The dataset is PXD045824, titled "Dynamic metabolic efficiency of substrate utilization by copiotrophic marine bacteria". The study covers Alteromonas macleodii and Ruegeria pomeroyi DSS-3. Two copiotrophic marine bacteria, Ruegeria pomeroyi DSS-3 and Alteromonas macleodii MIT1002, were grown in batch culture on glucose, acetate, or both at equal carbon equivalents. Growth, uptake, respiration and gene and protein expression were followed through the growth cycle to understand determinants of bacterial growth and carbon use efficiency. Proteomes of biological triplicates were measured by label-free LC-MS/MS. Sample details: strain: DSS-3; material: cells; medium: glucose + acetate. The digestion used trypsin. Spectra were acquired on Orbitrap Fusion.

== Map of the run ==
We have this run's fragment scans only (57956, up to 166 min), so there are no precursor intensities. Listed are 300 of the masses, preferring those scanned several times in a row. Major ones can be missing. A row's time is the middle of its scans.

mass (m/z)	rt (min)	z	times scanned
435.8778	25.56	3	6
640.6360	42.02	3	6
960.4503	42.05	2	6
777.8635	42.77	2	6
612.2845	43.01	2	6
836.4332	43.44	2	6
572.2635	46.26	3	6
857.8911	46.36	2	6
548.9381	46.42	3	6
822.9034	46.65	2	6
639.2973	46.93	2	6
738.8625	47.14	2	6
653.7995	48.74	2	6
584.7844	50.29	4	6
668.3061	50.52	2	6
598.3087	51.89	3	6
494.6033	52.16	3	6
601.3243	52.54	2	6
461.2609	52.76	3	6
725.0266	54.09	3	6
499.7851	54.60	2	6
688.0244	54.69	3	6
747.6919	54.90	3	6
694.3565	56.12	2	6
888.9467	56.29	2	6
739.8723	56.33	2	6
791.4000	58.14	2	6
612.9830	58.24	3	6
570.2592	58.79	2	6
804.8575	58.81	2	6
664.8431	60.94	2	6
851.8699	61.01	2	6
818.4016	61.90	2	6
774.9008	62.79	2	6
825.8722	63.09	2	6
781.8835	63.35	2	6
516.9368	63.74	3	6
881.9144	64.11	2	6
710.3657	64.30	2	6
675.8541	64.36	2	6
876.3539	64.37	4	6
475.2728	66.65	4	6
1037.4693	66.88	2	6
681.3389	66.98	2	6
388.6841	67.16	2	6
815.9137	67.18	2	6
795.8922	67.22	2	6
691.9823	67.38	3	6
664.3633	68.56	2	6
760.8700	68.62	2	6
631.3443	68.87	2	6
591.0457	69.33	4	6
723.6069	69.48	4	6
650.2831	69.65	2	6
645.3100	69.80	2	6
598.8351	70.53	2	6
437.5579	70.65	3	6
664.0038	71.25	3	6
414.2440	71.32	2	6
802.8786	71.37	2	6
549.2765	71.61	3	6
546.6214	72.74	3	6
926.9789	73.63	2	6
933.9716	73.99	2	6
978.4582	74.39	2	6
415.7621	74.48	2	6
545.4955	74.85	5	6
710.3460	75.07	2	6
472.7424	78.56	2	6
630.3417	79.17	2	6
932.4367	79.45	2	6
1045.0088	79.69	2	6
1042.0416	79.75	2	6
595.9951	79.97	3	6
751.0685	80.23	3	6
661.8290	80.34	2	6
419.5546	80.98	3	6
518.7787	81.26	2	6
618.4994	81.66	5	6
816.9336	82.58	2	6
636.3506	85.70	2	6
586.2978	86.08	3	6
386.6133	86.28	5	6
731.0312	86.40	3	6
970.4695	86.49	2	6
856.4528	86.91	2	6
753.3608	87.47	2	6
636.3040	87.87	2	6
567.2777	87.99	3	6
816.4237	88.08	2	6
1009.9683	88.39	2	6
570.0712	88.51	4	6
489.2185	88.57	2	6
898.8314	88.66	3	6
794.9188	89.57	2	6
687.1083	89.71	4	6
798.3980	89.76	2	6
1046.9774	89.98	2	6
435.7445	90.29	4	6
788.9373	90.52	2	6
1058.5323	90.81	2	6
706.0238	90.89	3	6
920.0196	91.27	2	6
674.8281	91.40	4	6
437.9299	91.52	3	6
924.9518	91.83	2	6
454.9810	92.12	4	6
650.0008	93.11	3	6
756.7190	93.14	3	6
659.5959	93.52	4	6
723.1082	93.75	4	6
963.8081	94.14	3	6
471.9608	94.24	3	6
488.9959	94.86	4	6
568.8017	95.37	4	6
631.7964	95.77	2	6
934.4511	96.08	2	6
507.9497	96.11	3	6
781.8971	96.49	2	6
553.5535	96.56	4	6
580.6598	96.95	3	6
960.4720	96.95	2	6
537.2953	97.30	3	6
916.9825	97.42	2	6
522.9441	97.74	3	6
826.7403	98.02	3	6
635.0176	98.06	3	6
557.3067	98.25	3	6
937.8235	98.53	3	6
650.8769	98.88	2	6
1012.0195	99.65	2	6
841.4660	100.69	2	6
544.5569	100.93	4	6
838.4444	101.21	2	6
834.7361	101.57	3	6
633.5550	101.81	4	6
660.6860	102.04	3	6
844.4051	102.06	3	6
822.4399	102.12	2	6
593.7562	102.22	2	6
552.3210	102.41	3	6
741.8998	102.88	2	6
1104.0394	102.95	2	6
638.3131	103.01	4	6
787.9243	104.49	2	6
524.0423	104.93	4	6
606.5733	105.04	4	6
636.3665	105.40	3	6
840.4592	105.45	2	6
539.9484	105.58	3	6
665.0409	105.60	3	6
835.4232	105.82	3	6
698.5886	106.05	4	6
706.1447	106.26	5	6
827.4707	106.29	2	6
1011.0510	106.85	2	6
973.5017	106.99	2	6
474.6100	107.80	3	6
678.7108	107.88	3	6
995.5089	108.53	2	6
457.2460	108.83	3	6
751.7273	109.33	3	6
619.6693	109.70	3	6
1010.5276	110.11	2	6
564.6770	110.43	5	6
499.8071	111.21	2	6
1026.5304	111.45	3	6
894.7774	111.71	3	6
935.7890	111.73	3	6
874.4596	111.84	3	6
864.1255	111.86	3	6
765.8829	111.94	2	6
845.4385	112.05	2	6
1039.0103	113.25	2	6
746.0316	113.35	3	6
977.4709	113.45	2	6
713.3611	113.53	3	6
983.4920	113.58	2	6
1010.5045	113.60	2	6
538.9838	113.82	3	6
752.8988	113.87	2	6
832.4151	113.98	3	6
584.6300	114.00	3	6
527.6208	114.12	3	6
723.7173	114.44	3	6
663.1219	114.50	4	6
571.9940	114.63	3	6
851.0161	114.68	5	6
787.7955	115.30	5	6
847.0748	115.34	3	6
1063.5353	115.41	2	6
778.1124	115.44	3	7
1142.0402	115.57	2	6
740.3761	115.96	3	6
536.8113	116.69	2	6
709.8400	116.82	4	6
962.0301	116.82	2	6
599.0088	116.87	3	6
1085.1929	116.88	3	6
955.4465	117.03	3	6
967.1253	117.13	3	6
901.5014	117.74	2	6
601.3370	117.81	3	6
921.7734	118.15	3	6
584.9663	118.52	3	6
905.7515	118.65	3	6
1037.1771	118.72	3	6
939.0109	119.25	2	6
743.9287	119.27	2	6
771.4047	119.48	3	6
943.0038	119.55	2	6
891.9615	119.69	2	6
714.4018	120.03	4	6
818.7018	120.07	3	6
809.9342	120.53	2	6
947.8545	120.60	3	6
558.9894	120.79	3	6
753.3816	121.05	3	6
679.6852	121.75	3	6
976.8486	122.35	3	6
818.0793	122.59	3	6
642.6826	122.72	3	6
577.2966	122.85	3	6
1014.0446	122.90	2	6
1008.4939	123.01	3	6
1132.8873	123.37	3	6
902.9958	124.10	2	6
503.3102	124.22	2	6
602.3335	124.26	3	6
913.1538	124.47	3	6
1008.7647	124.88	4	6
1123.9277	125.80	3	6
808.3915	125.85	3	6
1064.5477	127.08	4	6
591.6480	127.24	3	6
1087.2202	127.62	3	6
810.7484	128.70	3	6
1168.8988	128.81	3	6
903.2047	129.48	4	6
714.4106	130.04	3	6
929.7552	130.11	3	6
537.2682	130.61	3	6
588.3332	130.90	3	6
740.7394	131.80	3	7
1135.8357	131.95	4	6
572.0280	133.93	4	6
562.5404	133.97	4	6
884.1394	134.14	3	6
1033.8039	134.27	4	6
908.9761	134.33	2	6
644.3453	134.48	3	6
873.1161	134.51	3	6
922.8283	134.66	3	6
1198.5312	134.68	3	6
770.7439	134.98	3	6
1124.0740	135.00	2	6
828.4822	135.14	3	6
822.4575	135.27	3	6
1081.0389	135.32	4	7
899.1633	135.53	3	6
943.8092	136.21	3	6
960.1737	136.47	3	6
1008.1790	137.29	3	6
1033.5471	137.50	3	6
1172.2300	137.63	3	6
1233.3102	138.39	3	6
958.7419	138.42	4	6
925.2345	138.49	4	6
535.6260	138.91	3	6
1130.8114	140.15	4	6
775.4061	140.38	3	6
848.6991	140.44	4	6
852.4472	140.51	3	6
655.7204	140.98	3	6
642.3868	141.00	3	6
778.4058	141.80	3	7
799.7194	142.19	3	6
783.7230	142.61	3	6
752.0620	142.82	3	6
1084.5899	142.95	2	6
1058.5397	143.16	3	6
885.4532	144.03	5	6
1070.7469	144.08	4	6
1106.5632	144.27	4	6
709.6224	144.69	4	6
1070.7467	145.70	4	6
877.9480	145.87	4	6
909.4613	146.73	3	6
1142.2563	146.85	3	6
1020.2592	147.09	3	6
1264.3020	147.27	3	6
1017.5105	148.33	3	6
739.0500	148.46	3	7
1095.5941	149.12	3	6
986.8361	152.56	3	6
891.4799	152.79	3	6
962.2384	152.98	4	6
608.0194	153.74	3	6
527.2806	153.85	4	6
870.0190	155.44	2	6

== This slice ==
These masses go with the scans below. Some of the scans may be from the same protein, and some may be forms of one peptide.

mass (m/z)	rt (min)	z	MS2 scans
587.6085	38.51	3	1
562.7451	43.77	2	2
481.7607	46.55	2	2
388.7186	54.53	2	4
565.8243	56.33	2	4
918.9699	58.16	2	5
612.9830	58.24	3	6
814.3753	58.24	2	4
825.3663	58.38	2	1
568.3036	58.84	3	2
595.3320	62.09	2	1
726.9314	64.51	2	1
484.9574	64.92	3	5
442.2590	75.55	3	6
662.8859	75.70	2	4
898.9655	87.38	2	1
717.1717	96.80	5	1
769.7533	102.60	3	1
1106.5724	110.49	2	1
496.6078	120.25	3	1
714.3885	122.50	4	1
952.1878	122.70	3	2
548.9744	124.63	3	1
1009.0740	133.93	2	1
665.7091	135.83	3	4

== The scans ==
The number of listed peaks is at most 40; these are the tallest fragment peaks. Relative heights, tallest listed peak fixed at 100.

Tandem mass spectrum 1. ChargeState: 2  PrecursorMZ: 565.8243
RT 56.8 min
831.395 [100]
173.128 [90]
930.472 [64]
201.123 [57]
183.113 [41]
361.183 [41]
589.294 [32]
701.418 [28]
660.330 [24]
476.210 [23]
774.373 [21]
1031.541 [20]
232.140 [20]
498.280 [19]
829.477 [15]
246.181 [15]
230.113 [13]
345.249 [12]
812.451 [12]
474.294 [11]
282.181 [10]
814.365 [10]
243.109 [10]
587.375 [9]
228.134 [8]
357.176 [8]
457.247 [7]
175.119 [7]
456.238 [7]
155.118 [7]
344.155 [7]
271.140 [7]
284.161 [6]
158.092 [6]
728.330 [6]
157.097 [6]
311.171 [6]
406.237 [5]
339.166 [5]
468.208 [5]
Likeliest peptide: VTTQNLEVVK
ID confidence: 99%
Protein: Large ribosomal subunit protein uL3 (rplC, Q5LLU6)
Peak labels:
831.395 [100] ?
173.128 [90] a2
930.472 [64] ?
201.123 [57] b2
183.113 [41] b2-H2O
361.183 [41] ?
589.294 [32] ?
701.418 [28] y6
660.330 [24] ?
476.210 [23] ?
774.373 [21] ?
1031.541 [20] ?
232.140 [20] ?
498.280 [19] ?
829.477 [15] y7
246.181 [15] y2
230.113 [13] ?
345.249 [12] y3
812.451 [12] y7-NH3
474.294 [11] y4
282.181 [10] ?
814.365 [10] ?
243.109 [10] ?
587.375 [9] y5
228.134 [8] ?
357.176 [8] internal NLE
457.247 [7] ?
175.119 [7] ?
456.238 [7] ?
155.118 [7] ?
344.155 [7] internal TQN
271.140 [7] ?
284.161 [6] b3-H2O
158.092 [6] ?
728.330 [6] ?
157.097 [6] ?
311.171 [6] ?
406.237 [5] y7-H2O(2+)
339.166 [5] internal NLE-H2O
468.208 [5] ?
Another precursor seems to contribute: VTVGNALDEGR, 2+, precursor 565.79. Ions: y1 175.119, y2 232.140, y3 361.183, y4 476.210, y5 589.294, y6 660.330, y7 774.373, y8 831.395

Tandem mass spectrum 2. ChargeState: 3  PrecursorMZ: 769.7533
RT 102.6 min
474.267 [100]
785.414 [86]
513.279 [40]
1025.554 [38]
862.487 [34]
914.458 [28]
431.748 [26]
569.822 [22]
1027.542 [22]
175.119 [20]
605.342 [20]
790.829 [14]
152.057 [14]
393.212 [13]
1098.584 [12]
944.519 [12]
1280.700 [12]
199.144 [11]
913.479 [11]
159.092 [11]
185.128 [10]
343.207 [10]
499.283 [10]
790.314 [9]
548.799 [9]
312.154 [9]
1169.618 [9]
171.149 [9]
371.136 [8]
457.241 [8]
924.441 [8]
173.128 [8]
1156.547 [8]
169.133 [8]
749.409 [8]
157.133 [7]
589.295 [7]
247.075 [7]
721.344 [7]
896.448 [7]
Likeliest peptide: IGPRPQAAAYLAALEPVDPTTR
ID confidence: 90%
Protein: YcjX family protein (SPO3142, Q5LNR1)
Peak labels:
474.267 [100] y4
785.414 [86] y7
513.279 [40] b10(2+)
1025.554 [38] b10
862.487 [34] b9
914.458 [28] y8
431.748 [26] b9(2+)
569.822 [22] b11(2+)
1027.542 [22] y9
175.119 [20] y1
605.342 [20] b12(2+)
790.829 [14] ?
152.057 [14] ?
393.212 [13] y7(2+)
1098.584 [12] y10
944.519 [12] ?
1280.700 [12] b13
199.144 [11] ?
913.479 [11] ?
159.092 [11] ?
185.128 [10] internal LA
343.207 [10] ?
499.283 [10] ?
790.314 [9] ?
548.799 [9] ?
312.154 [9] internal PVD
1169.618 [9] y11
171.149 [9] ?
371.136 [8] ?
457.241 [8] y4-NH3
924.441 [8] ?
173.128 [8] ?
1156.547 [8] ?
169.133 [8] ?
749.409 [8] ?
157.133 [7] internal LA-CO
589.295 [7] y5
247.075 [7] ?
721.344 [7] ?
896.448 [7] y8-H2O

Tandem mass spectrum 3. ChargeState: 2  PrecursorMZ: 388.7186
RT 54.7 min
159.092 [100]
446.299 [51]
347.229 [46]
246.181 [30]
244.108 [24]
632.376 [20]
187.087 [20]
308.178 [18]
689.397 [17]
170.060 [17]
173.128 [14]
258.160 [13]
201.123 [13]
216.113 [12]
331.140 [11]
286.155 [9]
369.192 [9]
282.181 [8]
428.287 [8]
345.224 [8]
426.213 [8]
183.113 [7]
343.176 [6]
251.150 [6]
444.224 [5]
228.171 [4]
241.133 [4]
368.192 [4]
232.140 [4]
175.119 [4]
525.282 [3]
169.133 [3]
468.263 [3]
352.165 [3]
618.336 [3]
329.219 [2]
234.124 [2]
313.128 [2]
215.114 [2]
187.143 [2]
Likeliest peptide: SGWVTVK
ID confidence: 99%
Protein: Large ribosomal subunit protein uL3 (rplC, Q5LLU6)
Peak labels:
159.092 [100] imm(W)
446.299 [51] y4
347.229 [46] y3
246.181 [30] y2
244.108 [24] internal GW
632.376 [20] y5
187.087 [20] ?
308.178 [18] y5-NH3(2+)
689.397 [17] y6
170.060 [17] ?
173.128 [14] internal VT-CO
258.160 [13] internal WV-CO
201.123 [13] internal VT
216.113 [12] internal GW-CO
331.140 [11] b3
286.155 [9] internal WV
369.192 [9] ?
282.181 [8] ?
428.287 [8] y4-H2O
345.224 [8] ?
426.213 [8] ?
183.113 [7] internal VT-H2O
343.176 [6] internal GWV
251.150 [6] ?
444.224 [5] internal GWVT
228.171 [4] y2-H2O
241.133 [4] ?
368.192 [4] ?
232.140 [4] ?
175.119 [4] ?
525.282 [3] ?
169.133 [3] ?
468.263 [3] ?
352.165 [3] ?
618.336 [3] ?
329.219 [2] y3-H2O
234.124 [2] ?
313.128 [2] b3-H2O
215.114 [2] ?
187.143 [2] ?

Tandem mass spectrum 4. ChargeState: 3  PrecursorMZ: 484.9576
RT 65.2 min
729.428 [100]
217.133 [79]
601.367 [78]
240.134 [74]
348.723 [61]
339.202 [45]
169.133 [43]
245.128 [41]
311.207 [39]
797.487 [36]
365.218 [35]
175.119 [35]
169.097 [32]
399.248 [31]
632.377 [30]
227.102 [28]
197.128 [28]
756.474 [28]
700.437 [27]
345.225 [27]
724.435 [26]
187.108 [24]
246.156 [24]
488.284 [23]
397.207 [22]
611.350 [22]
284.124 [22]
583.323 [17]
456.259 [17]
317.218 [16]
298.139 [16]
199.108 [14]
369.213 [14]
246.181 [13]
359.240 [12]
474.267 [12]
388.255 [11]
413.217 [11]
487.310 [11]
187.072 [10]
Likeliest peptide: KKAPEGLPFPAAVK
ID confidence: 90%
Protein: Large ribosomal subunit protein uL3 (rplC, Q5LLU6)
Peak labels:
729.428 [100] y7
217.133 [79] ?
601.367 [78] ?
240.134 [74] internal PAA
348.723 [61] ?
339.202 [45] internal PAAV
169.133 [43] ?
245.128 [41] ?
311.207 [39] b3-NH3
797.487 [36] ?
365.218 [35] y7(2+)
175.119 [35] ?
169.097 [32] ?
399.248 [31] ?
632.377 [30] y6
227.102 [28] ?
197.128 [28] ?
756.474 [28] ?
700.437 [27] ?
345.225 [27] ?
724.435 [26] b7
187.108 [24] ?
246.156 [24] ?
488.284 [23] ?
397.207 [22] internal PEGL
611.350 [22] b6
284.124 [22] internal PEG
583.323 [17] internal PFPAAV
456.259 [17] ?
317.218 [16] y3
298.139 [16] internal APE
199.108 [14] ?
369.213 [14] ?
246.181 [13] y2
359.240 [12] ?
474.267 [12] ?
388.255 [11] y4
413.217 [11] internal PFPA
487.310 [11] ?
187.072 [10] ?

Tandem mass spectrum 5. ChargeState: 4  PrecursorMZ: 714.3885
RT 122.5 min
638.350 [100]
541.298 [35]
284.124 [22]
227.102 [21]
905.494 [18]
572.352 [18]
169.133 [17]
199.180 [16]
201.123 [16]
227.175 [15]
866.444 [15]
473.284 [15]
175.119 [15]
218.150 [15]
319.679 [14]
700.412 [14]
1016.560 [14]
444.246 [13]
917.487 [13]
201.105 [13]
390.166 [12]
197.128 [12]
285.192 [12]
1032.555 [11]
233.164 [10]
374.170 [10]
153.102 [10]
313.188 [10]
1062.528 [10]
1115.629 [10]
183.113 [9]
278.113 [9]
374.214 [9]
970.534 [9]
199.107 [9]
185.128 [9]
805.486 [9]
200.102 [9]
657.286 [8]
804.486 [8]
Likeliest peptide: LFMEDGKQIPVTVLQLDNLQVVAQR
ID confidence: 90%
Protein: Large ribosomal subunit protein uL3 (rplC, Q5LLU6)
Peak labels:
638.350 [100] ?
541.298 [35] ?
284.124 [22] ?
227.102 [21] ?
905.494 [18] ?
572.352 [18] y5
169.133 [17] ?
199.180 [16] ?
201.123 [16] ?
227.175 [15] ?
866.444 [15] ?
473.284 [15] y4
175.119 [15] y1
218.150 [15] ?
319.679 [14] ?
700.412 [14] y6
1016.560 [14] ?
444.246 [13] ?
917.487 [13] ?
201.105 [13] ?
390.166 [12] ?
197.128 [12] ?
285.192 [12] ?
1032.555 [11] ?
233.164 [10] a2
374.170 [10] ?
153.102 [10] ?
313.188 [10] ?
1062.528 [10] b9
1115.629 [10] ?
183.113 [9] ?
278.113 [9] ?
374.214 [9] y3
970.534 [9] ?
199.107 [9] ?
185.128 [9] ?
805.486 [9] ?
200.102 [9] ?
657.286 [8] ?
804.486 [8] ?

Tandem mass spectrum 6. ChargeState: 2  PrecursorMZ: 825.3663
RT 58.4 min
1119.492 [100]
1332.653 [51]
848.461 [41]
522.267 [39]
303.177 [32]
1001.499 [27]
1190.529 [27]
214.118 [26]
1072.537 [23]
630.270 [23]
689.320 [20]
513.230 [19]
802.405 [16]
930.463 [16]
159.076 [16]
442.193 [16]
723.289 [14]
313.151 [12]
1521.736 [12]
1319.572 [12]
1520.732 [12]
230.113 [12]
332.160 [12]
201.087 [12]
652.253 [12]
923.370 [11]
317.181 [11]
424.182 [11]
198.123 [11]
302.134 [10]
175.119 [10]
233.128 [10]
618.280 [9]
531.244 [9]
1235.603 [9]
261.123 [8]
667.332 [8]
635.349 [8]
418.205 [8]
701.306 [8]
Likeliest peptide: SAATEAPVAEAPAEGGEA, carrying a sodium ion in place of a proton (+21.982 Da) at an undetermined site
ID confidence: 40%
Protein: Large ribosomal subunit protein uL3 (rplC, Q5LLU6), if the peptide is right
Peak labels:
1119.492 [100] y12
1332.653 [51] ?
848.461 [41] ?
522.267 [39] ?
303.177 [32] ?
1001.499 [27] ?
1190.529 [27] y13
214.118 [26] ?
1072.537 [23] ?
630.270 [23] y7
689.320 [20] ?
513.230 [19] b6-H2O
802.405 [16] ?
930.463 [16] ?
159.076 [16] b2
442.193 [16] b5-H2O
723.289 [14] ?
313.151 [12] b4-H2O
1521.736 [12] ?
1319.572 [12] y14
1520.732 [12] ?
230.113 [12] b3
332.160 [12] ?
201.087 [12] y2-H2O
652.253 [12] ?
923.370 [11] y10
317.181 [11] ?
424.182 [11] ?
198.123 [11] ?
302.134 [10] internal ATE
175.119 [10] ?
233.128 [10] ?
618.280 [9] ?
531.244 [9] b6
1235.603 [9] ?
261.123 [8] ?
667.332 [8] ?
635.349 [8] ?
418.205 [8] ?
701.306 [8] y8

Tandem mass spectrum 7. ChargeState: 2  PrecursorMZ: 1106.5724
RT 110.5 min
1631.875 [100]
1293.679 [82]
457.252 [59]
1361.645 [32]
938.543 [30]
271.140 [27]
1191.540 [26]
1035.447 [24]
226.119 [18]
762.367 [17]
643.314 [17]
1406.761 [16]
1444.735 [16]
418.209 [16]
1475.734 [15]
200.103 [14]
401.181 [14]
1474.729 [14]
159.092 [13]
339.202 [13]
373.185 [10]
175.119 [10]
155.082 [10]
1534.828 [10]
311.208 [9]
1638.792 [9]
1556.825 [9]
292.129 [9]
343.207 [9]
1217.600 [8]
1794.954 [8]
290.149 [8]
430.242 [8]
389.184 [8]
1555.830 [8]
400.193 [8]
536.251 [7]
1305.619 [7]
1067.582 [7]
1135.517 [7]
Likeliest peptide: QAAFYPGALPEEPGQLLSPAR
ID confidence: 99%
Protein: YcjX family protein (SPO3142, Q5LNR1)
Peak labels:
1631.875 [100] y16
1293.679 [82] y12
457.252 [59] ?
1361.645 [32] ?
938.543 [30] y9
271.140 [27] b3
1191.540 [26] ?
1035.447 [24] ?
226.119 [18] internal PGA
762.367 [17] ?
643.314 [17] ?
1406.761 [16] y13
1444.735 [16] ?
418.209 [16] b4
1475.734 [15] ?
200.103 [14] b2
401.181 [14] b4-NH3
1474.729 [14] ?
159.092 [13] ?
339.202 [13] internal PGAL
373.185 [10] ?
175.119 [10] y1
155.082 [10] internal PG
1534.828 [10] y15
311.208 [9] ?
1638.792 [9] ?
1556.825 [9] ?
292.129 [9] ?
343.207 [9] y3
1217.600 [8] ?
1794.954 [8] y17
290.149 [8] internal AAF
430.242 [8] y4
389.184 [8] internal YPGA
1555.830 [8] ?
400.193 [8] b4-H2O
536.251 [7] ?
1305.619 [7] ?
1067.582 [7] y10
1135.517 [7] ?

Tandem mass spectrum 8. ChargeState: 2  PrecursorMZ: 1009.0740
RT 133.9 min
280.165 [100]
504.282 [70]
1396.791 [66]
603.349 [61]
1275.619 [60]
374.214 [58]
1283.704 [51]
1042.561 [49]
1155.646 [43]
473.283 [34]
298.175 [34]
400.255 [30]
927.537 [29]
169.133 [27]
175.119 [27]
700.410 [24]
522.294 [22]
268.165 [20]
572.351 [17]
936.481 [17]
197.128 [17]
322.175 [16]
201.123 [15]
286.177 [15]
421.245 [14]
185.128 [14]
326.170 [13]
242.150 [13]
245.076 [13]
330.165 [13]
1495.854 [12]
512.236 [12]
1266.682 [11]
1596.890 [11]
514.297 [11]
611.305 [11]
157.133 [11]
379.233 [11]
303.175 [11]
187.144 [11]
Relative to scan 5, the neutral mass is about 837.39 Da lighter. The peaks in common include that scan's y1, y3, y4, y5 and y6.
Likeliest peptide: (pyro)-QIPVTVLQLDNLQVVAQR
ID confidence: 99%
Protein: Large ribosomal subunit protein uL3 (rplC, Q5LLU6)
Peak labels:
280.165 [100] internal PVT-H2O
504.282 [70] b5-H2O
1396.791 [66] y12
603.349 [61] b6-H2O
1275.619 [60] ?
374.214 [58] y3
1283.704 [51] y11
1042.561 [49] y9
1155.646 [43] y10
473.283 [34] y4
298.175 [34] internal PVT
400.255 [30] ?
927.537 [29] y8
169.133 [27] ?
175.119 [27] y1
700.410 [24] y6
522.294 [22] b5
268.165 [20] ?
572.351 [17] y5
936.481 [17] ?
197.128 [17] a2
322.175 [16] b3
201.123 [15] internal VT
286.177 [15] ?
421.245 [14] b4
185.128 [14] ?
326.170 [13] ?
242.150 [13] internal LQ
245.076 [13] ?
330.165 [13] ?
1495.854 [12] y13
512.236 [12] ?
1266.682 [11] y11-NH3
1596.890 [11] y14
514.297 [11] ?
611.305 [11] ?
157.133 [11] ?
379.233 [11] ?
303.175 [11] y2
187.144 [11] ?

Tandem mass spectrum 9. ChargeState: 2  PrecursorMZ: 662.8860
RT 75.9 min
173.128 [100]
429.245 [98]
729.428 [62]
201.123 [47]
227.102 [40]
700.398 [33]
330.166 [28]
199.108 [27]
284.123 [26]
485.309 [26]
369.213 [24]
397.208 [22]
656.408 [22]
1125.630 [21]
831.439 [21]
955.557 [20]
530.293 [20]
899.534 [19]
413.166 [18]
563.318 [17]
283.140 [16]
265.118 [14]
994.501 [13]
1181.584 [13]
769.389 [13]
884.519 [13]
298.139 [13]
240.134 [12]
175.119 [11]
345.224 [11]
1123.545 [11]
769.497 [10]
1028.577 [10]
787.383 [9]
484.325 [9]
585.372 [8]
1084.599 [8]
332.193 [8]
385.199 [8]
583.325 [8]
Likeliest peptide: KAPEGLPFPAAVK
ID confidence: 90%
Protein: Large ribosomal subunit protein uL3 (rplC, Q5LLU6)
Peak labels:
173.128 [100] ?
429.245 [98] ?
729.428 [62] y7
201.123 [47] ?
227.102 [40] ?
700.398 [33] ?
330.166 [28] ?
199.108 [27] ?
284.123 [26] ?
485.309 [26] y5
369.213 [24] ?
397.208 [22] ?
656.408 [22] ?
1125.630 [21] y11
831.439 [21] ?
955.557 [20] ?
530.293 [20] ?
899.534 [19] y9
413.166 [18] ?
563.318 [17] y11(2+)
283.140 [16] ?
265.118 [14] ?
994.501 [13] ?
1181.584 [13] ?
769.389 [13] ?
884.519 [13] ?
298.139 [13] ?
240.134 [12] ?
175.119 [11] ?
345.224 [11] ?
1123.545 [11] ?
769.497 [10] ?
1028.577 [10] y10
787.383 [9] ?
484.325 [9] ?
585.372 [8] ?
1084.599 [8] ?
332.193 [8] ?
385.199 [8] ?
583.325 [8] ?
Another precursor seems to contribute: SIEYMGLTPGQK, 2+, precursor 662.33. Ions: b2 201.123, b3 330.166, y3 332.193, y4 429.245, y5 530.293, y7 700.398, y8 831.439, y9 994.501, y10 1123.545

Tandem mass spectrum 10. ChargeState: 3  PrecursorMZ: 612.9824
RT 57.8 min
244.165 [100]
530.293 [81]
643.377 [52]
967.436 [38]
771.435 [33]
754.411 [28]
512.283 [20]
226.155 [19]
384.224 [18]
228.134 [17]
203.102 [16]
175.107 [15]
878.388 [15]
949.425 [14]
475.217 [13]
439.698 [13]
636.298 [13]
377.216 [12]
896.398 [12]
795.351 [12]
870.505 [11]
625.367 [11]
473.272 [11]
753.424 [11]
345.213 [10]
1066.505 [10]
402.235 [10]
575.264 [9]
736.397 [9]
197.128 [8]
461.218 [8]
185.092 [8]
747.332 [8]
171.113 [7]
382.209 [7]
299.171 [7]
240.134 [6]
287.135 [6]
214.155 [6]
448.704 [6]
Likeliest peptide: TTEKDGYTAVQLGAGTPK
ID confidence: 99%
Protein: Large ribosomal subunit protein uL3 (rplC, Q5LLU6)
Peak labels:
244.165 [100] y2
530.293 [81] y6
643.377 [52] y7
967.436 [38] b9
771.435 [33] y8
754.411 [28] y8-NH3
512.283 [20] y6-H2O
226.155 [19] y2-H2O
384.224 [18] y4-H2O
228.134 [17] y5-H2O(2+)
203.102 [16] b2
175.107 [15] a2
878.388 [15] b8-H2O
949.425 [14] b9-H2O
475.217 [13] b9-H2O(2+)
439.698 [13] b8-H2O(2+)
636.298 [13] ?
377.216 [12] y8-H2O(2+)
896.398 [12] b8
795.351 [12] b7
870.505 [11] y9
625.367 [11] y7-H2O
473.272 [11] y5
753.424 [11] y8-H2O
345.213 [10] y3
1066.505 [10] b10
402.235 [10] y4
575.264 [9] b5
736.397 [9] ?
197.128 [8] ?
461.218 [8] ?
185.092 [8] b2-H2O
747.332 [8] ?
171.113 [7] internal AV
382.209 [7] ?
299.171 [7] internal AVQ
240.134 [6] ?
287.135 [6] internal GAGT
214.155 [6] ?
448.704 [6] b8(2+)

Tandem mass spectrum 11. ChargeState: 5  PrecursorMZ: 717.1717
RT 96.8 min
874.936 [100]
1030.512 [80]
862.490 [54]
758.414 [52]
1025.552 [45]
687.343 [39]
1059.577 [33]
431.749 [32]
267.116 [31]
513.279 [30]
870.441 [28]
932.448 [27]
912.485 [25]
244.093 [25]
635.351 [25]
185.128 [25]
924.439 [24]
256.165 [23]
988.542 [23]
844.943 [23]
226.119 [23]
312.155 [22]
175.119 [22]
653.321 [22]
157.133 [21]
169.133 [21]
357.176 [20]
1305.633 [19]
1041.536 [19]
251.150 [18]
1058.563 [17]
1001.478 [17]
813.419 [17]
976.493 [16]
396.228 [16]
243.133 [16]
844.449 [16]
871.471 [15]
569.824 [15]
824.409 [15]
Against scan 2, this peptide measures about 1274.58 Da heavier. Recurring here: that scan's b9, b9(2+), b10, b10(2+), b11(2+) and y1. Moved by the same mass, divided by the ion's charge: that scan's y7(2+) to 1030.512 (y18(2+) here).
Likeliest peptide: IGPRPQAAAYLAALEPVDPTTRHDEPQAQELAR
ID confidence: 90%
Protein: YcjX family protein (SPO3142, Q5LNR1)
Peak labels:
874.936 [100] y15(2+)
1030.512 [80] y18(2+)
862.490 [54] b9
758.414 [52] ?
1025.552 [45] b10
687.343 [39] y18(3+)
1059.577 [33] ?
431.749 [32] b9(2+)
267.116 [31] ?
513.279 [30] b10(2+)
870.441 [28] ?
932.448 [27] y16(2+)
912.485 [25] y8
244.093 [25] ?
635.351 [25] ?
185.128 [25] internal LA
924.439 [24] ?
256.165 [23] internal LAA
988.542 [23] ?
844.943 [23] ?
226.119 [23] internal PQ
312.155 [22] internal PVD
175.119 [22] y1
653.321 [22] ?
157.133 [21] internal LA-CO
169.133 [21] ?
357.176 [20] ?
1305.633 [19] ?
1041.536 [19] y9
251.150 [18] ?
1058.563 [17] b21-NH3(2+)
1001.478 [17] ?
813.419 [17] ?
976.493 [16] ?
396.228 [16] b8(2+)
243.133 [16] internal LE
844.449 [16] ?
871.471 [15] ?
569.824 [15] b11(2+)
824.409 [15] ?

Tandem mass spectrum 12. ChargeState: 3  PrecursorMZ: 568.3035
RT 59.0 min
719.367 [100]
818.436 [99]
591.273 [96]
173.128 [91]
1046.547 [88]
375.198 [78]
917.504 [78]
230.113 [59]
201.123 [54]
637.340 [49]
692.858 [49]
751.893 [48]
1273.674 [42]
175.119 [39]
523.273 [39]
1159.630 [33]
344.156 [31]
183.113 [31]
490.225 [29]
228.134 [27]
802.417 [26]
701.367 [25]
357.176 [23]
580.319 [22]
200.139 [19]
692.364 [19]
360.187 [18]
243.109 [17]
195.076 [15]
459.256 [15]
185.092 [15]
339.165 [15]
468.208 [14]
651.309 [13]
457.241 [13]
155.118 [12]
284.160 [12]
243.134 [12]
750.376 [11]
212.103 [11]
Compared with scan 1, this peptide measures about 572.25 Da heavier. Shared peaks include that scan's b2. Moved by the same mass: scan 1's y2 to 818.436 (y7 here), y3 to 917.504 (y8 here), y4 to 1046.547 (y9 here), y5 to 1159.630 (y10 here), y6 to 1273.674 (y11 here).
Likeliest peptide: VTTQNLEVVKTDAER
ID confidence: 99%
Protein: Large ribosomal subunit protein uL3 (rplC, Q5LLU6)
Peak labels:
719.367 [100] y6
818.436 [99] y7
591.273 [96] y5
173.128 [91] a2
1046.547 [88] y9
375.198 [78] y3
917.504 [78] y8
230.113 [59] internal TQ
201.123 [54] b2
637.340 [49] y11(2+)
692.858 [49] y12-NH3(2+)
751.893 [48] y13(2+)
1273.674 [42] y11
175.119 [39] y1
523.273 [39] ?
1159.630 [33] y10
344.156 [31] internal TQN
183.113 [31] b2-H2O
490.225 [29] y4
228.134 [27] internal NL
802.417 [26] y14(2+)
701.367 [25] y12(2+)
357.176 [23] internal NLE
580.319 [22] y10(2+)
200.139 [19] internal NL-CO
692.364 [19] y12-H2O(2+)
360.187 [18] y6(2+)
243.109 [17] internal QN
195.076 [15] ?
459.256 [15] y8(2+)
185.092 [15] ?
339.165 [15] internal NLE-H2O
468.208 [14] ?
651.309 [13] ?
457.241 [13] internal TQNL
155.118 [12] ?
284.160 [12] b3-H2O
243.134 [12] internal LE
750.376 [11] ?
212.103 [11] internal TQ-H2O

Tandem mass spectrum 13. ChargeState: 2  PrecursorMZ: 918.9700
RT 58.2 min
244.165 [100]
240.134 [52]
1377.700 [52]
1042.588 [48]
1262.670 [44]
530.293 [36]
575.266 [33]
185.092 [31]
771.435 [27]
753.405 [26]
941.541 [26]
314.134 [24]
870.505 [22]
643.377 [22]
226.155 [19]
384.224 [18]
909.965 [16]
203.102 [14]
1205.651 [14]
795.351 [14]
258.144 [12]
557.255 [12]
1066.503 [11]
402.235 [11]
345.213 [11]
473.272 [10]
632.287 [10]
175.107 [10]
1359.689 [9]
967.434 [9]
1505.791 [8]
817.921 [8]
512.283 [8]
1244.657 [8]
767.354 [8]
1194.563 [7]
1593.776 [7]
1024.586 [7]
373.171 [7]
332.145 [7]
Same neutral mass as scan 10, at another charge and at about the same time. Shared peaks include scan 10's y2, y3, y4, y5, y6, y7, y8 and y9.
Likeliest peptide: TTEKDGYTAVQLGAGTPK
ID confidence: 99%
Protein: Large ribosomal subunit protein uL3 (rplC, Q5LLU6)
Peak labels:
244.165 [100] y2
240.134 [52] internal EK-H2O
1377.700 [52] y14
1042.588 [48] y11
1262.670 [44] y13
530.293 [36] y6
575.266 [33] b5
185.092 [31] b2-H2O
771.435 [27] y8
753.405 [26] y15(2+)
941.541 [26] y10
314.134 [24] b3-H2O
870.505 [22] y9
643.377 [22] y7
226.155 [19] y2-H2O
384.224 [18] y4-H2O
909.965 [16] precursor-H2O(2+)
203.102 [14] b2
1205.651 [14] y12
795.351 [14] b7
258.144 [12] internal EK
557.255 [12] b5-H2O
1066.503 [11] b10
402.235 [11] y4
345.213 [11] y3
473.272 [10] y5
632.287 [10] b6
175.107 [10] a2
1359.689 [9] y14-H2O
967.434 [9] b9
1505.791 [8] y15
817.921 [8] y16(2+)
512.283 [8] y6-H2O
1244.657 [8] y13-H2O
767.354 [8] a7
1194.563 [7] b11
1593.776 [7] b16
1024.586 [7] y11-H2O
373.171 [7] internal EKD
332.145 [7] b3

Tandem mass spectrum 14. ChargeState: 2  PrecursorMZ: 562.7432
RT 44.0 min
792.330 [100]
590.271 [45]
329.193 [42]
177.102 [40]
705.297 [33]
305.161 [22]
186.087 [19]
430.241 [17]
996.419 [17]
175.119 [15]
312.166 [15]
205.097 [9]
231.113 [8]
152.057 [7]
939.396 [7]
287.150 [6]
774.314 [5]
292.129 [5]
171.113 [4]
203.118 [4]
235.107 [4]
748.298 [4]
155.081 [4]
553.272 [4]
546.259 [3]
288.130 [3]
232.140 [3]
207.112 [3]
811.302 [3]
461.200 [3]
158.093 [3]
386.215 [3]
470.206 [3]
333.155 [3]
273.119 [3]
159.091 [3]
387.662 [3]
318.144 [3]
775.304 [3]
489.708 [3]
Likeliest peptide: GAGFSDC(cam)TPGR
ID confidence: 99%
Protein: YcjX family protein (SPO3142, Q5LNR1)
Peak labels:
792.330 [100] y7
590.271 [45] y5
329.193 [42] y3
177.102 [40] internal GF-CO
705.297 [33] y6
305.161 [22] a4
186.087 [19] b3
430.241 [17] y4
996.419 [17] y9
175.119 [15] y1
312.166 [15] y3-NH3
205.097 [9] internal GF
231.113 [8] ?
152.057 [7] ?
939.396 [7] y8
287.150 [6] ?
774.314 [5] y7-H2O
292.129 [5] internal GFS
171.113 [4] ?
203.118 [4] ?
235.107 [4] internal FS
748.298 [4] ?
155.081 [4] internal PG
553.272 [4] ?
546.259 [3] ?
288.130 [3] ?
232.140 [3] y2
207.112 [3] internal FS-CO
811.302 [3] ?
461.200 [3] y8-H2O(2+)
158.093 [3] a3
386.215 [3] ?
470.206 [3] y8(2+)
333.155 [3] b4
273.119 [3] ?
159.091 [3] ?
387.662 [3] y7-H2O(2+)
318.144 [3] ?
775.304 [3] y7-NH3
489.708 [3] y9-H2O(2+)

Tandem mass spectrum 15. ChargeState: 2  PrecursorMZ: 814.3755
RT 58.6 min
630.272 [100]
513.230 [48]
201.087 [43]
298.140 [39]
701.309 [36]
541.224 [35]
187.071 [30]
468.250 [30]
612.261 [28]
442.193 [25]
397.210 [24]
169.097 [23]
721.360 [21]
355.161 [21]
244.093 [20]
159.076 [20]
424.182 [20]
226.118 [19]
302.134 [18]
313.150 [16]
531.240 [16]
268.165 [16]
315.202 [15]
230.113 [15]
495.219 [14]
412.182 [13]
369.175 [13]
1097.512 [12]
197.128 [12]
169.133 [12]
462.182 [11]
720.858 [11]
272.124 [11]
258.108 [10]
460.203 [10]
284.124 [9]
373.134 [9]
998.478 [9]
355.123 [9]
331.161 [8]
Likeliest peptide: SAATEAPVAEAPAEGGEA
ID confidence: 90%
Protein: Large ribosomal subunit protein uL3 (rplC, Q5LLU6)
Peak labels:
630.272 [100] y7
513.230 [48] b6-H2O
201.087 [43] y2-H2O
298.140 [39] internal EAP
701.309 [36] y8
541.224 [35] internal PAEGGE
187.071 [30] internal EG
468.250 [30] ?
612.261 [28] y7-H2O
442.193 [25] b5-H2O
397.210 [24] internal EAPV
169.097 [23] internal AP
721.360 [21] ?
355.161 [21] internal PAEG
244.093 [20] internal EGG
159.076 [20] b2
424.182 [20] ?
226.118 [19] ?
302.134 [18] internal ATE
313.150 [16] b4-H2O
531.240 [16] b6
268.165 [16] internal APV
315.202 [15] ?
230.113 [15] b3
495.219 [14] ?
412.182 [13] internal PAEGG
369.175 [13] internal AEAP
1097.512 [12] y12
197.128 [12] internal PV
169.133 [12] internal PV-CO
462.182 [11] y5
720.858 [11] ?
272.124 [11] internal AEA
258.108 [10] y3-H2O
460.203 [10] b5
284.124 [9] internal ATE-H2O
373.134 [9] internal EGGE
998.478 [9] b11
355.123 [9] ?
331.161 [8] b4

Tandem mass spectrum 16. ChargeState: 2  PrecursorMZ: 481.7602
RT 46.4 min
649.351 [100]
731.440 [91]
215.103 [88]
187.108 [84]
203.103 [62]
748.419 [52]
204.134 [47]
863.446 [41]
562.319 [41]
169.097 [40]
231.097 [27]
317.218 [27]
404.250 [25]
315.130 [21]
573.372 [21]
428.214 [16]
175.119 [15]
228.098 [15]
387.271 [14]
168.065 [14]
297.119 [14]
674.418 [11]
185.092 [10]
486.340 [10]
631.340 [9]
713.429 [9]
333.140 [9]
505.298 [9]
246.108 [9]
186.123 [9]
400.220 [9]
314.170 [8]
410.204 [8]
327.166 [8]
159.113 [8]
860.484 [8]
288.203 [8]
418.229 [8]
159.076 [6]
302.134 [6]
Likeliest peptide: VDVSGTSIGK
ID confidence: 99%
Protein: Large ribosomal subunit protein uL3 (rplC, Q5LLU6)
Peak labels:
649.351 [100] y7
731.440 [91] ?
215.103 [88] b2
187.108 [84] a2
203.103 [62] ?
748.419 [52] y8
204.134 [47] y2
863.446 [41] y9
562.319 [41] y6
169.097 [40] ?
231.097 [27] ?
317.218 [27] y3
404.250 [25] y4
315.130 [21] ?
573.372 [21] ?
428.214 [16] ?
175.119 [15] ?
228.098 [15] internal SGT-H2O
387.271 [14] ?
168.065 [14] ?
297.119 [14] ?
674.418 [11] ?
185.092 [10] ?
486.340 [10] ?
631.340 [9] y7-H2O
713.429 [9] ?
333.140 [9] internal SGTS
505.298 [9] y5
246.108 [9] internal SGT
186.123 [9] y2-H2O
400.220 [9] ?
314.170 [8] b3
410.204 [8] ?
327.166 [8] ?
159.113 [8] ?
860.484 [8] ?
288.203 [8] ?
418.229 [8] ?
159.076 [6] internal GT
302.134 [6] internal DVS
Another precursor seems to contribute: TEGTSVVLR, 2+, precursor 481.27. Ions: y1 175.119, b2 231.097, y2 288.203, y3 387.271, y4 486.340, y5 573.372, y6 674.418, y7 731.440, y8 860.484

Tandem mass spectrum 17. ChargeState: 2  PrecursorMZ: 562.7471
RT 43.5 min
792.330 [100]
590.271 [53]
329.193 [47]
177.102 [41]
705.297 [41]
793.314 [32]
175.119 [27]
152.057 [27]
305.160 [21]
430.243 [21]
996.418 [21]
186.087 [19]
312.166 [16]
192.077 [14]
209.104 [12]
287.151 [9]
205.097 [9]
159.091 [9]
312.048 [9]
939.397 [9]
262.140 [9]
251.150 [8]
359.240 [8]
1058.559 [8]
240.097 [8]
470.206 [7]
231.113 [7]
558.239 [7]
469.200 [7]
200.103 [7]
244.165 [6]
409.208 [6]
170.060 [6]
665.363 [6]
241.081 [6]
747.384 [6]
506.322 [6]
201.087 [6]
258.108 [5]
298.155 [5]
The same precursor as scan 14. Recurring here: scan 14's y3, y4, y5, y6, y7, y8, y8(2+) and y9.
Likeliest peptide: GAGFSDC(cam)TPGR
ID confidence: 90%
Protein: YcjX family protein (SPO3142, Q5LNR1)
Peak labels:
792.330 [100] y7
590.271 [53] y5
329.193 [47] y3
177.102 [41] internal GF-CO
705.297 [41] y6
793.314 [32] ?
175.119 [27] y1
152.057 [27] ?
305.160 [21] ?
430.243 [21] y4
996.418 [21] y9
186.087 [19] b3
312.166 [16] y3-NH3
192.077 [14] ?
209.104 [12] ?
287.151 [9] ?
205.097 [9] internal GF
159.091 [9] ?
312.048 [9] ?
939.397 [9] y8
262.140 [9] ?
251.150 [8] ?
359.240 [8] ?
1058.559 [8] ?
240.097 [8] ?
470.206 [7] y8(2+)
231.113 [7] ?
558.239 [7] ?
469.200 [7] ?
200.103 [7] ?
244.165 [6] ?
409.208 [6] ?
170.060 [6] ?
665.363 [6] ?
241.081 [6] ?
747.384 [6] ?
506.322 [6] ?
201.087 [6] ?
258.108 [5] ?
298.155 [5] ?

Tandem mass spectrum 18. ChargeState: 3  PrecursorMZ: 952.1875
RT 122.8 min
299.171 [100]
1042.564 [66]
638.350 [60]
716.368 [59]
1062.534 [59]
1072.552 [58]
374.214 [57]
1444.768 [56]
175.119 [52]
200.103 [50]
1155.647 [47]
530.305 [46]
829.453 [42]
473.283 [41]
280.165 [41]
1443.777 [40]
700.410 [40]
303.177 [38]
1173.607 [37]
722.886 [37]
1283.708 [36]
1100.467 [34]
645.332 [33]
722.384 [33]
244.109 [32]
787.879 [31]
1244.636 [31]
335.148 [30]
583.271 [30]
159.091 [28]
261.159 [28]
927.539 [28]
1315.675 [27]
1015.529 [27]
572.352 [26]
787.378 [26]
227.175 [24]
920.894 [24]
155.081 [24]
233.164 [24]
Same neutral mass as scan 5, at another charge and at about the same time. The peaks in common include that scan's b9, y1, y3, y4, y5 and y6.
Likeliest peptide: LFMEDGKQIPVTVLQLDNLQVVAQR
ID confidence: 99%
Protein: Large ribosomal subunit protein uL3 (rplC, Q5LLU6)
Peak labels:
299.171 [100] internal VAQ
1042.564 [66] y9
638.350 [60] ?
716.368 [59] ?
1062.534 [59] b9
1072.552 [58] ?
374.214 [57] y3
1444.768 [56] ?
175.119 [52] y1
200.103 [50] ?
1155.647 [47] y10
530.305 [46] ?
829.453 [42] ?
473.283 [41] y4
280.165 [41] ?
1443.777 [40] ?
700.410 [40] y6
303.177 [38] y2
1173.607 [37] ?
722.886 [37] ?
1283.708 [36] y11
1100.467 [34] ?
645.332 [33] ?
722.384 [33] ?
244.109 [32] ?
787.879 [31] ?
1244.636 [31] ?
335.148 [30] ?
583.271 [30] ?
159.091 [28] ?
261.159 [28] b2
927.539 [28] y8
1315.675 [27] ?
1015.529 [27] ?
572.352 [26] y5
787.378 [26] ?
227.175 [24] ?
920.894 [24] ?
155.081 [24] ?
233.164 [24] a2

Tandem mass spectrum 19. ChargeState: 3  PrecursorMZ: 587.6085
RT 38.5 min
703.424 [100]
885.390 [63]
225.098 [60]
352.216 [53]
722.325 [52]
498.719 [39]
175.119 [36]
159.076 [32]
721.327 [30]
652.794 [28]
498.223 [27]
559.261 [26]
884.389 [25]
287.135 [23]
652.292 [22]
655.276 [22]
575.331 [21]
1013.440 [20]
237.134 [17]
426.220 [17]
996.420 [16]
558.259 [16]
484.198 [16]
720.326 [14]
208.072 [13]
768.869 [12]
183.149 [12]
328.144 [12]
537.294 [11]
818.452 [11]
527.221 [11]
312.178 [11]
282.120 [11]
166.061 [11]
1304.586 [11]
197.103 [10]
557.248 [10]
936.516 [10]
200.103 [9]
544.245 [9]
Likeliest peptide: SHGSTGQC(cam)QDPGRVFK
ID confidence: 90%
Protein: Large ribosomal subunit protein uL3 (rplC, Q5LLU6)
Peak labels:
703.424 [100] y6
885.390 [63] ?
225.098 [60] b2
352.216 [53] y6(2+)
722.325 [52] ?
498.719 [39] ?
175.119 [36] ?
159.076 [32] ?
721.327 [30] ?
652.794 [28] ?
498.223 [27] ?
559.261 [26] ?
884.389 [25] ?
287.135 [23] internal TGQ
652.292 [22] ?
655.276 [22] b7
575.331 [21] ?
1013.440 [20] ?
237.134 [17] ?
426.220 [17] ?
996.420 [16] ?
558.259 [16] ?
484.198 [16] ?
720.326 [14] ?
208.072 [13] ?
768.869 [12] y14(2+)
183.149 [12] ?
328.144 [12] b7(2+)
537.294 [11] ?
818.452 [11] y7
527.221 [11] b6
312.178 [11] ?
282.120 [11] b3
166.061 [11] ?
1304.586 [11] ?
197.103 [10] a2
557.248 [10] ?
936.516 [10] ?
200.103 [9] ?
544.245 [9] ?

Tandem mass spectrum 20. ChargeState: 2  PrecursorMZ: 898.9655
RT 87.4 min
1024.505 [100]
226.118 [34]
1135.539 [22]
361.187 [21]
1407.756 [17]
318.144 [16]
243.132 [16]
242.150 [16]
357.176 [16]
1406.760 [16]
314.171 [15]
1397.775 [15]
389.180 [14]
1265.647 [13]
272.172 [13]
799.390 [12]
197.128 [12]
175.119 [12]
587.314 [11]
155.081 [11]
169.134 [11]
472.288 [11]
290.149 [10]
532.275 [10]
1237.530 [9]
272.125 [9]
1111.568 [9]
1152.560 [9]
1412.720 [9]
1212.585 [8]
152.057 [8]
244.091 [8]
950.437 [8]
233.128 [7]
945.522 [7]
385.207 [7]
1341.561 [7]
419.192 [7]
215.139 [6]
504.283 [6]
Likeliest peptide: IEAAFLQPQPDDTVPR
ID confidence: 99%
Protein: YcjX family protein (SPO3142, Q5LNR1)
Peak labels:
1024.505 [100] y9
226.118 [34] internal QP
1135.539 [22] y10-NH3
361.187 [21] ?
1407.756 [17] ?
318.144 [16] ?
243.132 [16] b2
242.150 [16] internal LQ
357.176 [16] ?
1406.760 [16] ?
314.171 [15] b3
1397.775 [15] ?
389.180 [14] ?
1265.647 [13] y11
272.172 [13] y2
799.390 [12] y7
197.128 [12] internal VP
175.119 [12] y1
587.314 [11] y5
155.081 [11] ?
169.134 [11] internal VP-CO
472.288 [11] y4
290.149 [10] internal AAF
532.275 [10] b5
1237.530 [9] ?
272.125 [9] internal EAA
1111.568 [9] ?
1152.560 [9] y10
1412.720 [9] y12
1212.585 [8] ?
152.057 [8] ?
244.091 [8] ?
950.437 [8] ?
233.128 [7] ?
945.522 [7] ?
385.207 [7] b4
1341.561 [7] ?
419.192 [7] internal EAAF
215.139 [6] a2
504.283 [6] a5

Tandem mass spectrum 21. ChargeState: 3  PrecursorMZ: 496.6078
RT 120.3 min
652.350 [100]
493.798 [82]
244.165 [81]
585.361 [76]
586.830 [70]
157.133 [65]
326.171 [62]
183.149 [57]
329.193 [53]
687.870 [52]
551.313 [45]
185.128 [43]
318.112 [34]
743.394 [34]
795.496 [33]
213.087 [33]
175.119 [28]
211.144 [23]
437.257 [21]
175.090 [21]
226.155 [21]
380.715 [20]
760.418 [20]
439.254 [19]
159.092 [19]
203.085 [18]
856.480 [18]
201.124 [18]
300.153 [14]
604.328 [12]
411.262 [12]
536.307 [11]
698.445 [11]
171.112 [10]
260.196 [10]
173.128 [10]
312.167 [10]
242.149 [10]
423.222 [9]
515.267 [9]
Likeliest peptide: LAMADILGAFRPGR
ID confidence: 99%
Protein: YcjX family protein (SPO3142, Q5LNR1)
Peak labels:
652.350 [100] y12(2+)
493.798 [82] y9(2+)
244.165 [81] ?
585.361 [76] ?
586.830 [70] y11(2+)
157.133 [65] a2
326.171 [62] ?
183.149 [57] ?
329.193 [53] y3
687.870 [52] y13(2+)
551.313 [45] y10(2+)
185.128 [43] b2
318.112 [34] internal MAD
743.394 [34] y7-NH3
795.496 [33] ?
213.087 [33] ?
175.119 [28] y1
211.144 [23] ?
437.257 [21] y8(2+)
175.090 [21] internal AM-CO
226.155 [21] ?
380.715 [20] y7(2+)
760.418 [20] y7
439.254 [19] ?
159.092 [19] ?
203.085 [18] internal AM
856.480 [18] y8-NH3
201.124 [18] ?
300.153 [14] internal ADI
604.328 [12] ?
411.262 [12] ?
536.307 [11] ?
698.445 [11] ?
171.112 [10] internal LG
260.196 [10] ?
173.128 [10] ?
312.167 [10] y3-NH3
242.149 [10] internal LGA
423.222 [9] ?
515.267 [9] ?

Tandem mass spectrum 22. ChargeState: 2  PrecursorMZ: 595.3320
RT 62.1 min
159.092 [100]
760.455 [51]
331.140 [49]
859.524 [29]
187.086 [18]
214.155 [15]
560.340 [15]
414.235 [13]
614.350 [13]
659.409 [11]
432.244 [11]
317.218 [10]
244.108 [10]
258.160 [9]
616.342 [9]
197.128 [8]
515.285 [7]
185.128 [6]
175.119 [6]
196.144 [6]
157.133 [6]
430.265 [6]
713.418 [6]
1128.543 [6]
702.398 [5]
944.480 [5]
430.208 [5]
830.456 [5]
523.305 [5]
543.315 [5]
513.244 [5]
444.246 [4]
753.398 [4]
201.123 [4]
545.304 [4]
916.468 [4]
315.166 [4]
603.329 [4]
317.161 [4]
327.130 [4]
Relative to scan 3, the neutral mass is about 413.23 Da heavier. Shared peaks include scan 3's b3. Shifted by that mass: scan 3's y2 to 659.409 (y6 here), y3 to 760.455 (y7 here), y4 to 859.524 (y8 here).
Likeliest peptide: SGWVTVKDAVK
ID confidence: 99%
Protein: Large ribosomal subunit protein uL3 (rplC, Q5LLU6)
Peak labels:
159.092 [100] imm(W)
760.455 [51] y7
331.140 [49] b3
859.524 [29] y8
187.086 [18] ?
214.155 [15] ?
560.340 [15] y5
414.235 [13] y4-H2O
614.350 [13] ?
659.409 [11] y6
432.244 [11] y4
317.218 [10] y3
244.108 [10] internal GW
258.160 [9] ?
616.342 [9] ?
197.128 [8] ?
515.285 [7] ?
185.128 [6] ?
175.119 [6] ?
196.144 [6] ?
157.133 [6] ?
430.265 [6] y8(2+)
713.418 [6] ?
1128.543 [6] ?
702.398 [5] ?
944.480 [5] b9
430.208 [5] b4
830.456 [5] ?
523.305 [5] y9(2+)
543.315 [5] y5-NH3
513.244 [5] b5-H2O
444.246 [4] internal TVKD
753.398 [4] ?
201.123 [4] internal VT
545.304 [4] ?
916.468 [4] ?
315.166 [4] internal KDA
603.329 [4] ?
317.161 [4] ?
327.130 [4] ?
Another precursor seems to contribute: QIPNDSPDYHAAELGR, 3+, precursor 594.95. Ions: y1 175.119, y5 545.304, y6 616.342, y7 753.398, y8 916.468, y10 1128.543

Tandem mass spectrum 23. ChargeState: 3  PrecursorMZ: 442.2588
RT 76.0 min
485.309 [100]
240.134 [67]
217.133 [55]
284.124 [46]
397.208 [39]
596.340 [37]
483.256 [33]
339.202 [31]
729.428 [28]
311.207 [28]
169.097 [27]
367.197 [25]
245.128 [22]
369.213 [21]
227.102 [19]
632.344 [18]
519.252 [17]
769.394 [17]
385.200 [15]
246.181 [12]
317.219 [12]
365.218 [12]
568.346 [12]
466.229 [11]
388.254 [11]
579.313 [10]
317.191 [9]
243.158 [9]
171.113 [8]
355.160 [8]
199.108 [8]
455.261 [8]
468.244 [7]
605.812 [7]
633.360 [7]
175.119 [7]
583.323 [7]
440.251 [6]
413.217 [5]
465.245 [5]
Against scan 4, the neutral mass is about 128.10 Da lighter. Recurring here: that scan's y2, y3, y4, y7 and y7(2+). Moved by the same mass: that scan's b6 to 483.256 (b5 here), b7 to 596.340 (b6 here).
Likeliest peptide: KAPEGLPFPAAVK
ID confidence: 99%
Protein: Large ribosomal subunit protein uL3 (rplC, Q5LLU6)
Peak labels:
485.309 [100] y5
240.134 [67] internal PAA
217.133 [55] ?
284.124 [46] internal PEG
397.208 [39] internal PEGL
596.340 [37] b6
483.256 [33] b5
339.202 [31] internal PAAV
729.428 [28] y7
311.207 [28] ?
169.097 [27] ?
367.197 [25] ?
245.128 [22] ?
369.213 [21] ?
227.102 [19] ?
632.344 [18] ?
519.252 [17] ?
769.394 [17] ?
385.200 [15] ?
246.181 [12] y2
317.219 [12] y3
365.218 [12] y7(2+)
568.346 [12] a6
466.229 [11] b5-NH3
388.254 [11] y4
579.313 [10] b6-NH3
317.191 [9] ?
243.158 [9] y5(2+)
171.113 [8] ?
355.160 [8] internal APEG
199.108 [8] ?
455.261 [8] a5
468.244 [7] ?
605.812 [7] ?
633.360 [7] ?
175.119 [7] ?
583.323 [7] internal PFPAAV
440.251 [6] ?
413.217 [5] internal PFPA
465.245 [5] b5-H2O

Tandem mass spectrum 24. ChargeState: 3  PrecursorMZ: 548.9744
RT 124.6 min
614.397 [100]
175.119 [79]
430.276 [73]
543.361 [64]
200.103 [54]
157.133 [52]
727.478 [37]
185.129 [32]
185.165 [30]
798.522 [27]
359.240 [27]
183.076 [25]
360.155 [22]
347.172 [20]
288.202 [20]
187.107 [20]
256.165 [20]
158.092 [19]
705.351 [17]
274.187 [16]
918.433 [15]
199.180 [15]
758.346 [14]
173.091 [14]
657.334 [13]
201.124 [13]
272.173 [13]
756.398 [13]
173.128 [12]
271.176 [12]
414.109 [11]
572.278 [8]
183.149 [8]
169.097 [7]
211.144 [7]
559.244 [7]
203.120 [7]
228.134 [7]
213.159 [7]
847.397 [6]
Likeliest peptide: AQFAGAETAALALAALR
ID confidence: 99%
Protein: YcjX family protein (SPO3142, Q5LNR1)
Peak labels:
614.397 [100] y6
175.119 [79] y1
430.276 [73] y4
543.361 [64] y5
200.103 [54] b2
157.133 [52] internal AL-CO
727.478 [37] y7
185.129 [32] internal AL
185.165 [30] ?
798.522 [27] y8
359.240 [27] y3
183.076 [25] b2-NH3
360.155 [22] ?
347.172 [20] b3
288.202 [20] y2
187.107 [20] ?
256.165 [20] internal AAL
158.092 [19] y1-NH3
705.351 [17] ?
274.187 [16] ?
918.433 [15] b10
199.180 [15] ?
758.346 [14] b8-H2O
173.091 [14] internal TA
657.334 [13] ?
201.124 [13] ?
272.173 [13] ?
756.398 [13] ?
173.128 [12] ?
271.176 [12] y2-NH3
414.109 [11] ?
572.278 [8] ?
183.149 [8] ?
169.097 [7] ?
211.144 [7] ?
559.244 [7] ?
203.120 [7] ?
228.134 [7] ?
213.159 [7] ?
847.397 [6] b9

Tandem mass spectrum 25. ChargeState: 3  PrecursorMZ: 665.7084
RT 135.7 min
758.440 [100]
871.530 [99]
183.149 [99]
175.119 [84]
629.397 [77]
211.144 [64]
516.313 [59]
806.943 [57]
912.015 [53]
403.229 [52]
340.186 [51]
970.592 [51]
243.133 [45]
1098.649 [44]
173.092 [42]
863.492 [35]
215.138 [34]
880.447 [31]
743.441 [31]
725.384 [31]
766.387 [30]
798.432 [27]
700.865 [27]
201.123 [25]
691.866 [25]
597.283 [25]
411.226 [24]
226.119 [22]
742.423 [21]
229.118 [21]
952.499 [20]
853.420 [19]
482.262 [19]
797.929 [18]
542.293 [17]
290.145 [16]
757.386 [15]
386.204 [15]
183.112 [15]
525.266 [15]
Likeliest peptide: TAPLEAADKQVLELLLDR
ID confidence: 99%
Protein: ATP phosphoribosyltransferase (SPO0669, Q5LVN1)
Peak labels:
758.440 [100] y6
871.530 [99] y7
183.149 [99] internal PL-CO
175.119 [84] y1
629.397 [77] y5
211.144 [64] internal PL
516.313 [59] y4
806.943 [57] y14(2+)
912.015 [53] y16(2+)
403.229 [52] y3
340.186 [51] internal PLE
970.592 [51] y8
243.133 [45] internal LE
1098.649 [44] y9
173.092 [42] b2
863.492 [35] y15(2+)
215.138 [34] internal LE-CO
880.447 [31] b9-NH3
743.441 [31] ?
725.384 [31] ?
766.387 [30] ?
798.432 [27] y14-NH3(2+)
700.865 [27] ?
201.123 [25] internal LD-CO
691.866 [25] ?
597.283 [25] internal PLEAAD
411.226 [24] internal APLE
226.119 [22] ?
742.423 [21] y13(2+)
229.118 [21] internal LD
952.499 [20] ?
853.420 [19] ?
482.262 [19] internal PLEAA
797.929 [18] ?
542.293 [17] ?
290.145 [16] y2
757.386 [15] ?
386.204 [15] y3-NH3
183.112 [15] ?
525.266 [15] ?

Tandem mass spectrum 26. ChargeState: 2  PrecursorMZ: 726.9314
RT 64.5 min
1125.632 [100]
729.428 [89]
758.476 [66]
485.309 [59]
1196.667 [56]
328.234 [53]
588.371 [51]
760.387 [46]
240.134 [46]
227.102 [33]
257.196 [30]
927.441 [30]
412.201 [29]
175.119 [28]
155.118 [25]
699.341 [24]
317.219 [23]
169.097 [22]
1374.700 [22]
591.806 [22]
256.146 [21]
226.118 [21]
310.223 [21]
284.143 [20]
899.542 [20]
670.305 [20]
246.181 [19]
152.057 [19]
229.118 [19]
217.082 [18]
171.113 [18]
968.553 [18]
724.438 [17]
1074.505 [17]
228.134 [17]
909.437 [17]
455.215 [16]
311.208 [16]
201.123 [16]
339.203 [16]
The same neutral mass as scan 4, at another charge. Recurring here: that scan's b7, y2, y3 and y7.
Likeliest peptide: KKAPEGLPFPAAVK
ID confidence: 99%
Protein: Large ribosomal subunit protein uL3 (rplC, Q5LLU6)
Peak labels:
1125.632 [100] y11
729.428 [89] y7
758.476 [66] ?
485.309 [59] y5
1196.667 [56] y12
328.234 [53] b3
588.371 [51] ?
760.387 [46] ?
240.134 [46] internal PAA
227.102 [33] internal PE
257.196 [30] b2
927.441 [30] ?
412.201 [29] ?
175.119 [28] ?
155.118 [25] ?
699.341 [24] ?
317.219 [23] y3
169.097 [22] internal AP
1374.700 [22] ?
591.806 [22] ?
256.146 [21] ?
226.118 [21] ?
310.223 [21] b3-H2O
284.143 [20] ?
899.542 [20] y9
670.305 [20] ?
246.181 [19] y2
152.057 [19] ?
229.118 [19] ?
217.082 [18] ?
171.113 [18] internal GL
968.553 [18] b9
724.438 [17] b7
1074.505 [17] ?
228.134 [17] ?
909.437 [17] ?
455.215 [16] ?
311.208 [16] b3-NH3
201.123 [16] ?
339.203 [16] internal PAAV

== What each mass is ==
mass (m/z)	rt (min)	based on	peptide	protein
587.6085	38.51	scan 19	SHGSTGQC(cam)QDPGRVFK	rplC
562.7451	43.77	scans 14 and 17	GAGFSDC(cam)TPGR	YcjX family protein (Q5LNR1)
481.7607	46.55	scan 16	VDVSGTSIGK	rplC
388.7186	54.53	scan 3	SGWVTVK	rplC
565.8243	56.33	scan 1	VTTQNLEVVK	rplC
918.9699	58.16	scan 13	TTEKDGYTAVQLGAGTPK	rplC
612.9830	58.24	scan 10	TTEKDGYTAVQLGAGTPK	rplC
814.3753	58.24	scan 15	SAATEAPVAEAPAEGGEA	rplC
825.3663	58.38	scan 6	SAATEAPVAEAPAEGGEA + a sodium ion in place of a proton (+21.982 Da) (site open) (only a guess)	rplC, if the peptide is right
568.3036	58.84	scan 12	VTTQNLEVVKTDAER	rplC
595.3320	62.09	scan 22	SGWVTVKDAVK	rplC
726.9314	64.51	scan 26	KKAPEGLPFPAAVK	rplC
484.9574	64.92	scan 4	KKAPEGLPFPAAVK	rplC
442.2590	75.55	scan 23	KAPEGLPFPAAVK	rplC
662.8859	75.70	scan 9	KAPEGLPFPAAVK	rplC
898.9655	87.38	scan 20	IEAAFLQPQPDDTVPR	YcjX family protein (Q5LNR1)
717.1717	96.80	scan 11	IGPRPQAAAYLAALEPVDPTTRHDEPQAQELAR	YcjX family protein (Q5LNR1)
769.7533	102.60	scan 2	IGPRPQAAAYLAALEPVDPTTR	YcjX family protein (Q5LNR1)
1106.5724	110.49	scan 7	QAAFYPGALPEEPGQLLSPAR	YcjX family protein (Q5LNR1)
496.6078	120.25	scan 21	LAMADILGAFRPGR	YcjX family protein (Q5LNR1)
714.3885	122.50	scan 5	LFMEDGKQIPVTVLQLDNLQVVAQR	rplC
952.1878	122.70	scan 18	LFMEDGKQIPVTVLQLDNLQVVAQR	rplC
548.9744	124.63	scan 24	AQFAGAETAALALAALR	YcjX family protein (Q5LNR1)
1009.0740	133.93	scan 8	(pyro)-QIPVTVLQLDNLQVVAQR	rplC
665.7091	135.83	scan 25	TAPLEAADKQVLELLLDR	ATP phosphoribosyltransferase (Q5LVN1)

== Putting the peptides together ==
- Scans 1, 3, 4, 5, 8, 9, 10, 12, 13, 15, 16, 18, 19, 22, 23 and 26: 12 peptides of Large ribosomal subunit protein uL3 (rplC, Q5LLU6). These scans cover residues 15-57, 108-117, 143-158, 171-185 and 199-241 of its 241 residues. Scan 6 may belong here too.
- Scans 2, 7, 11, 14, 17, 20, 21 and 24: 7 peptides of YcjX family protein (SPO3142, Q5LNR1). These scans cover residues 70-85, 166-198, 209-219, 300-313, 362-378 and 405-425 of its 471 residues.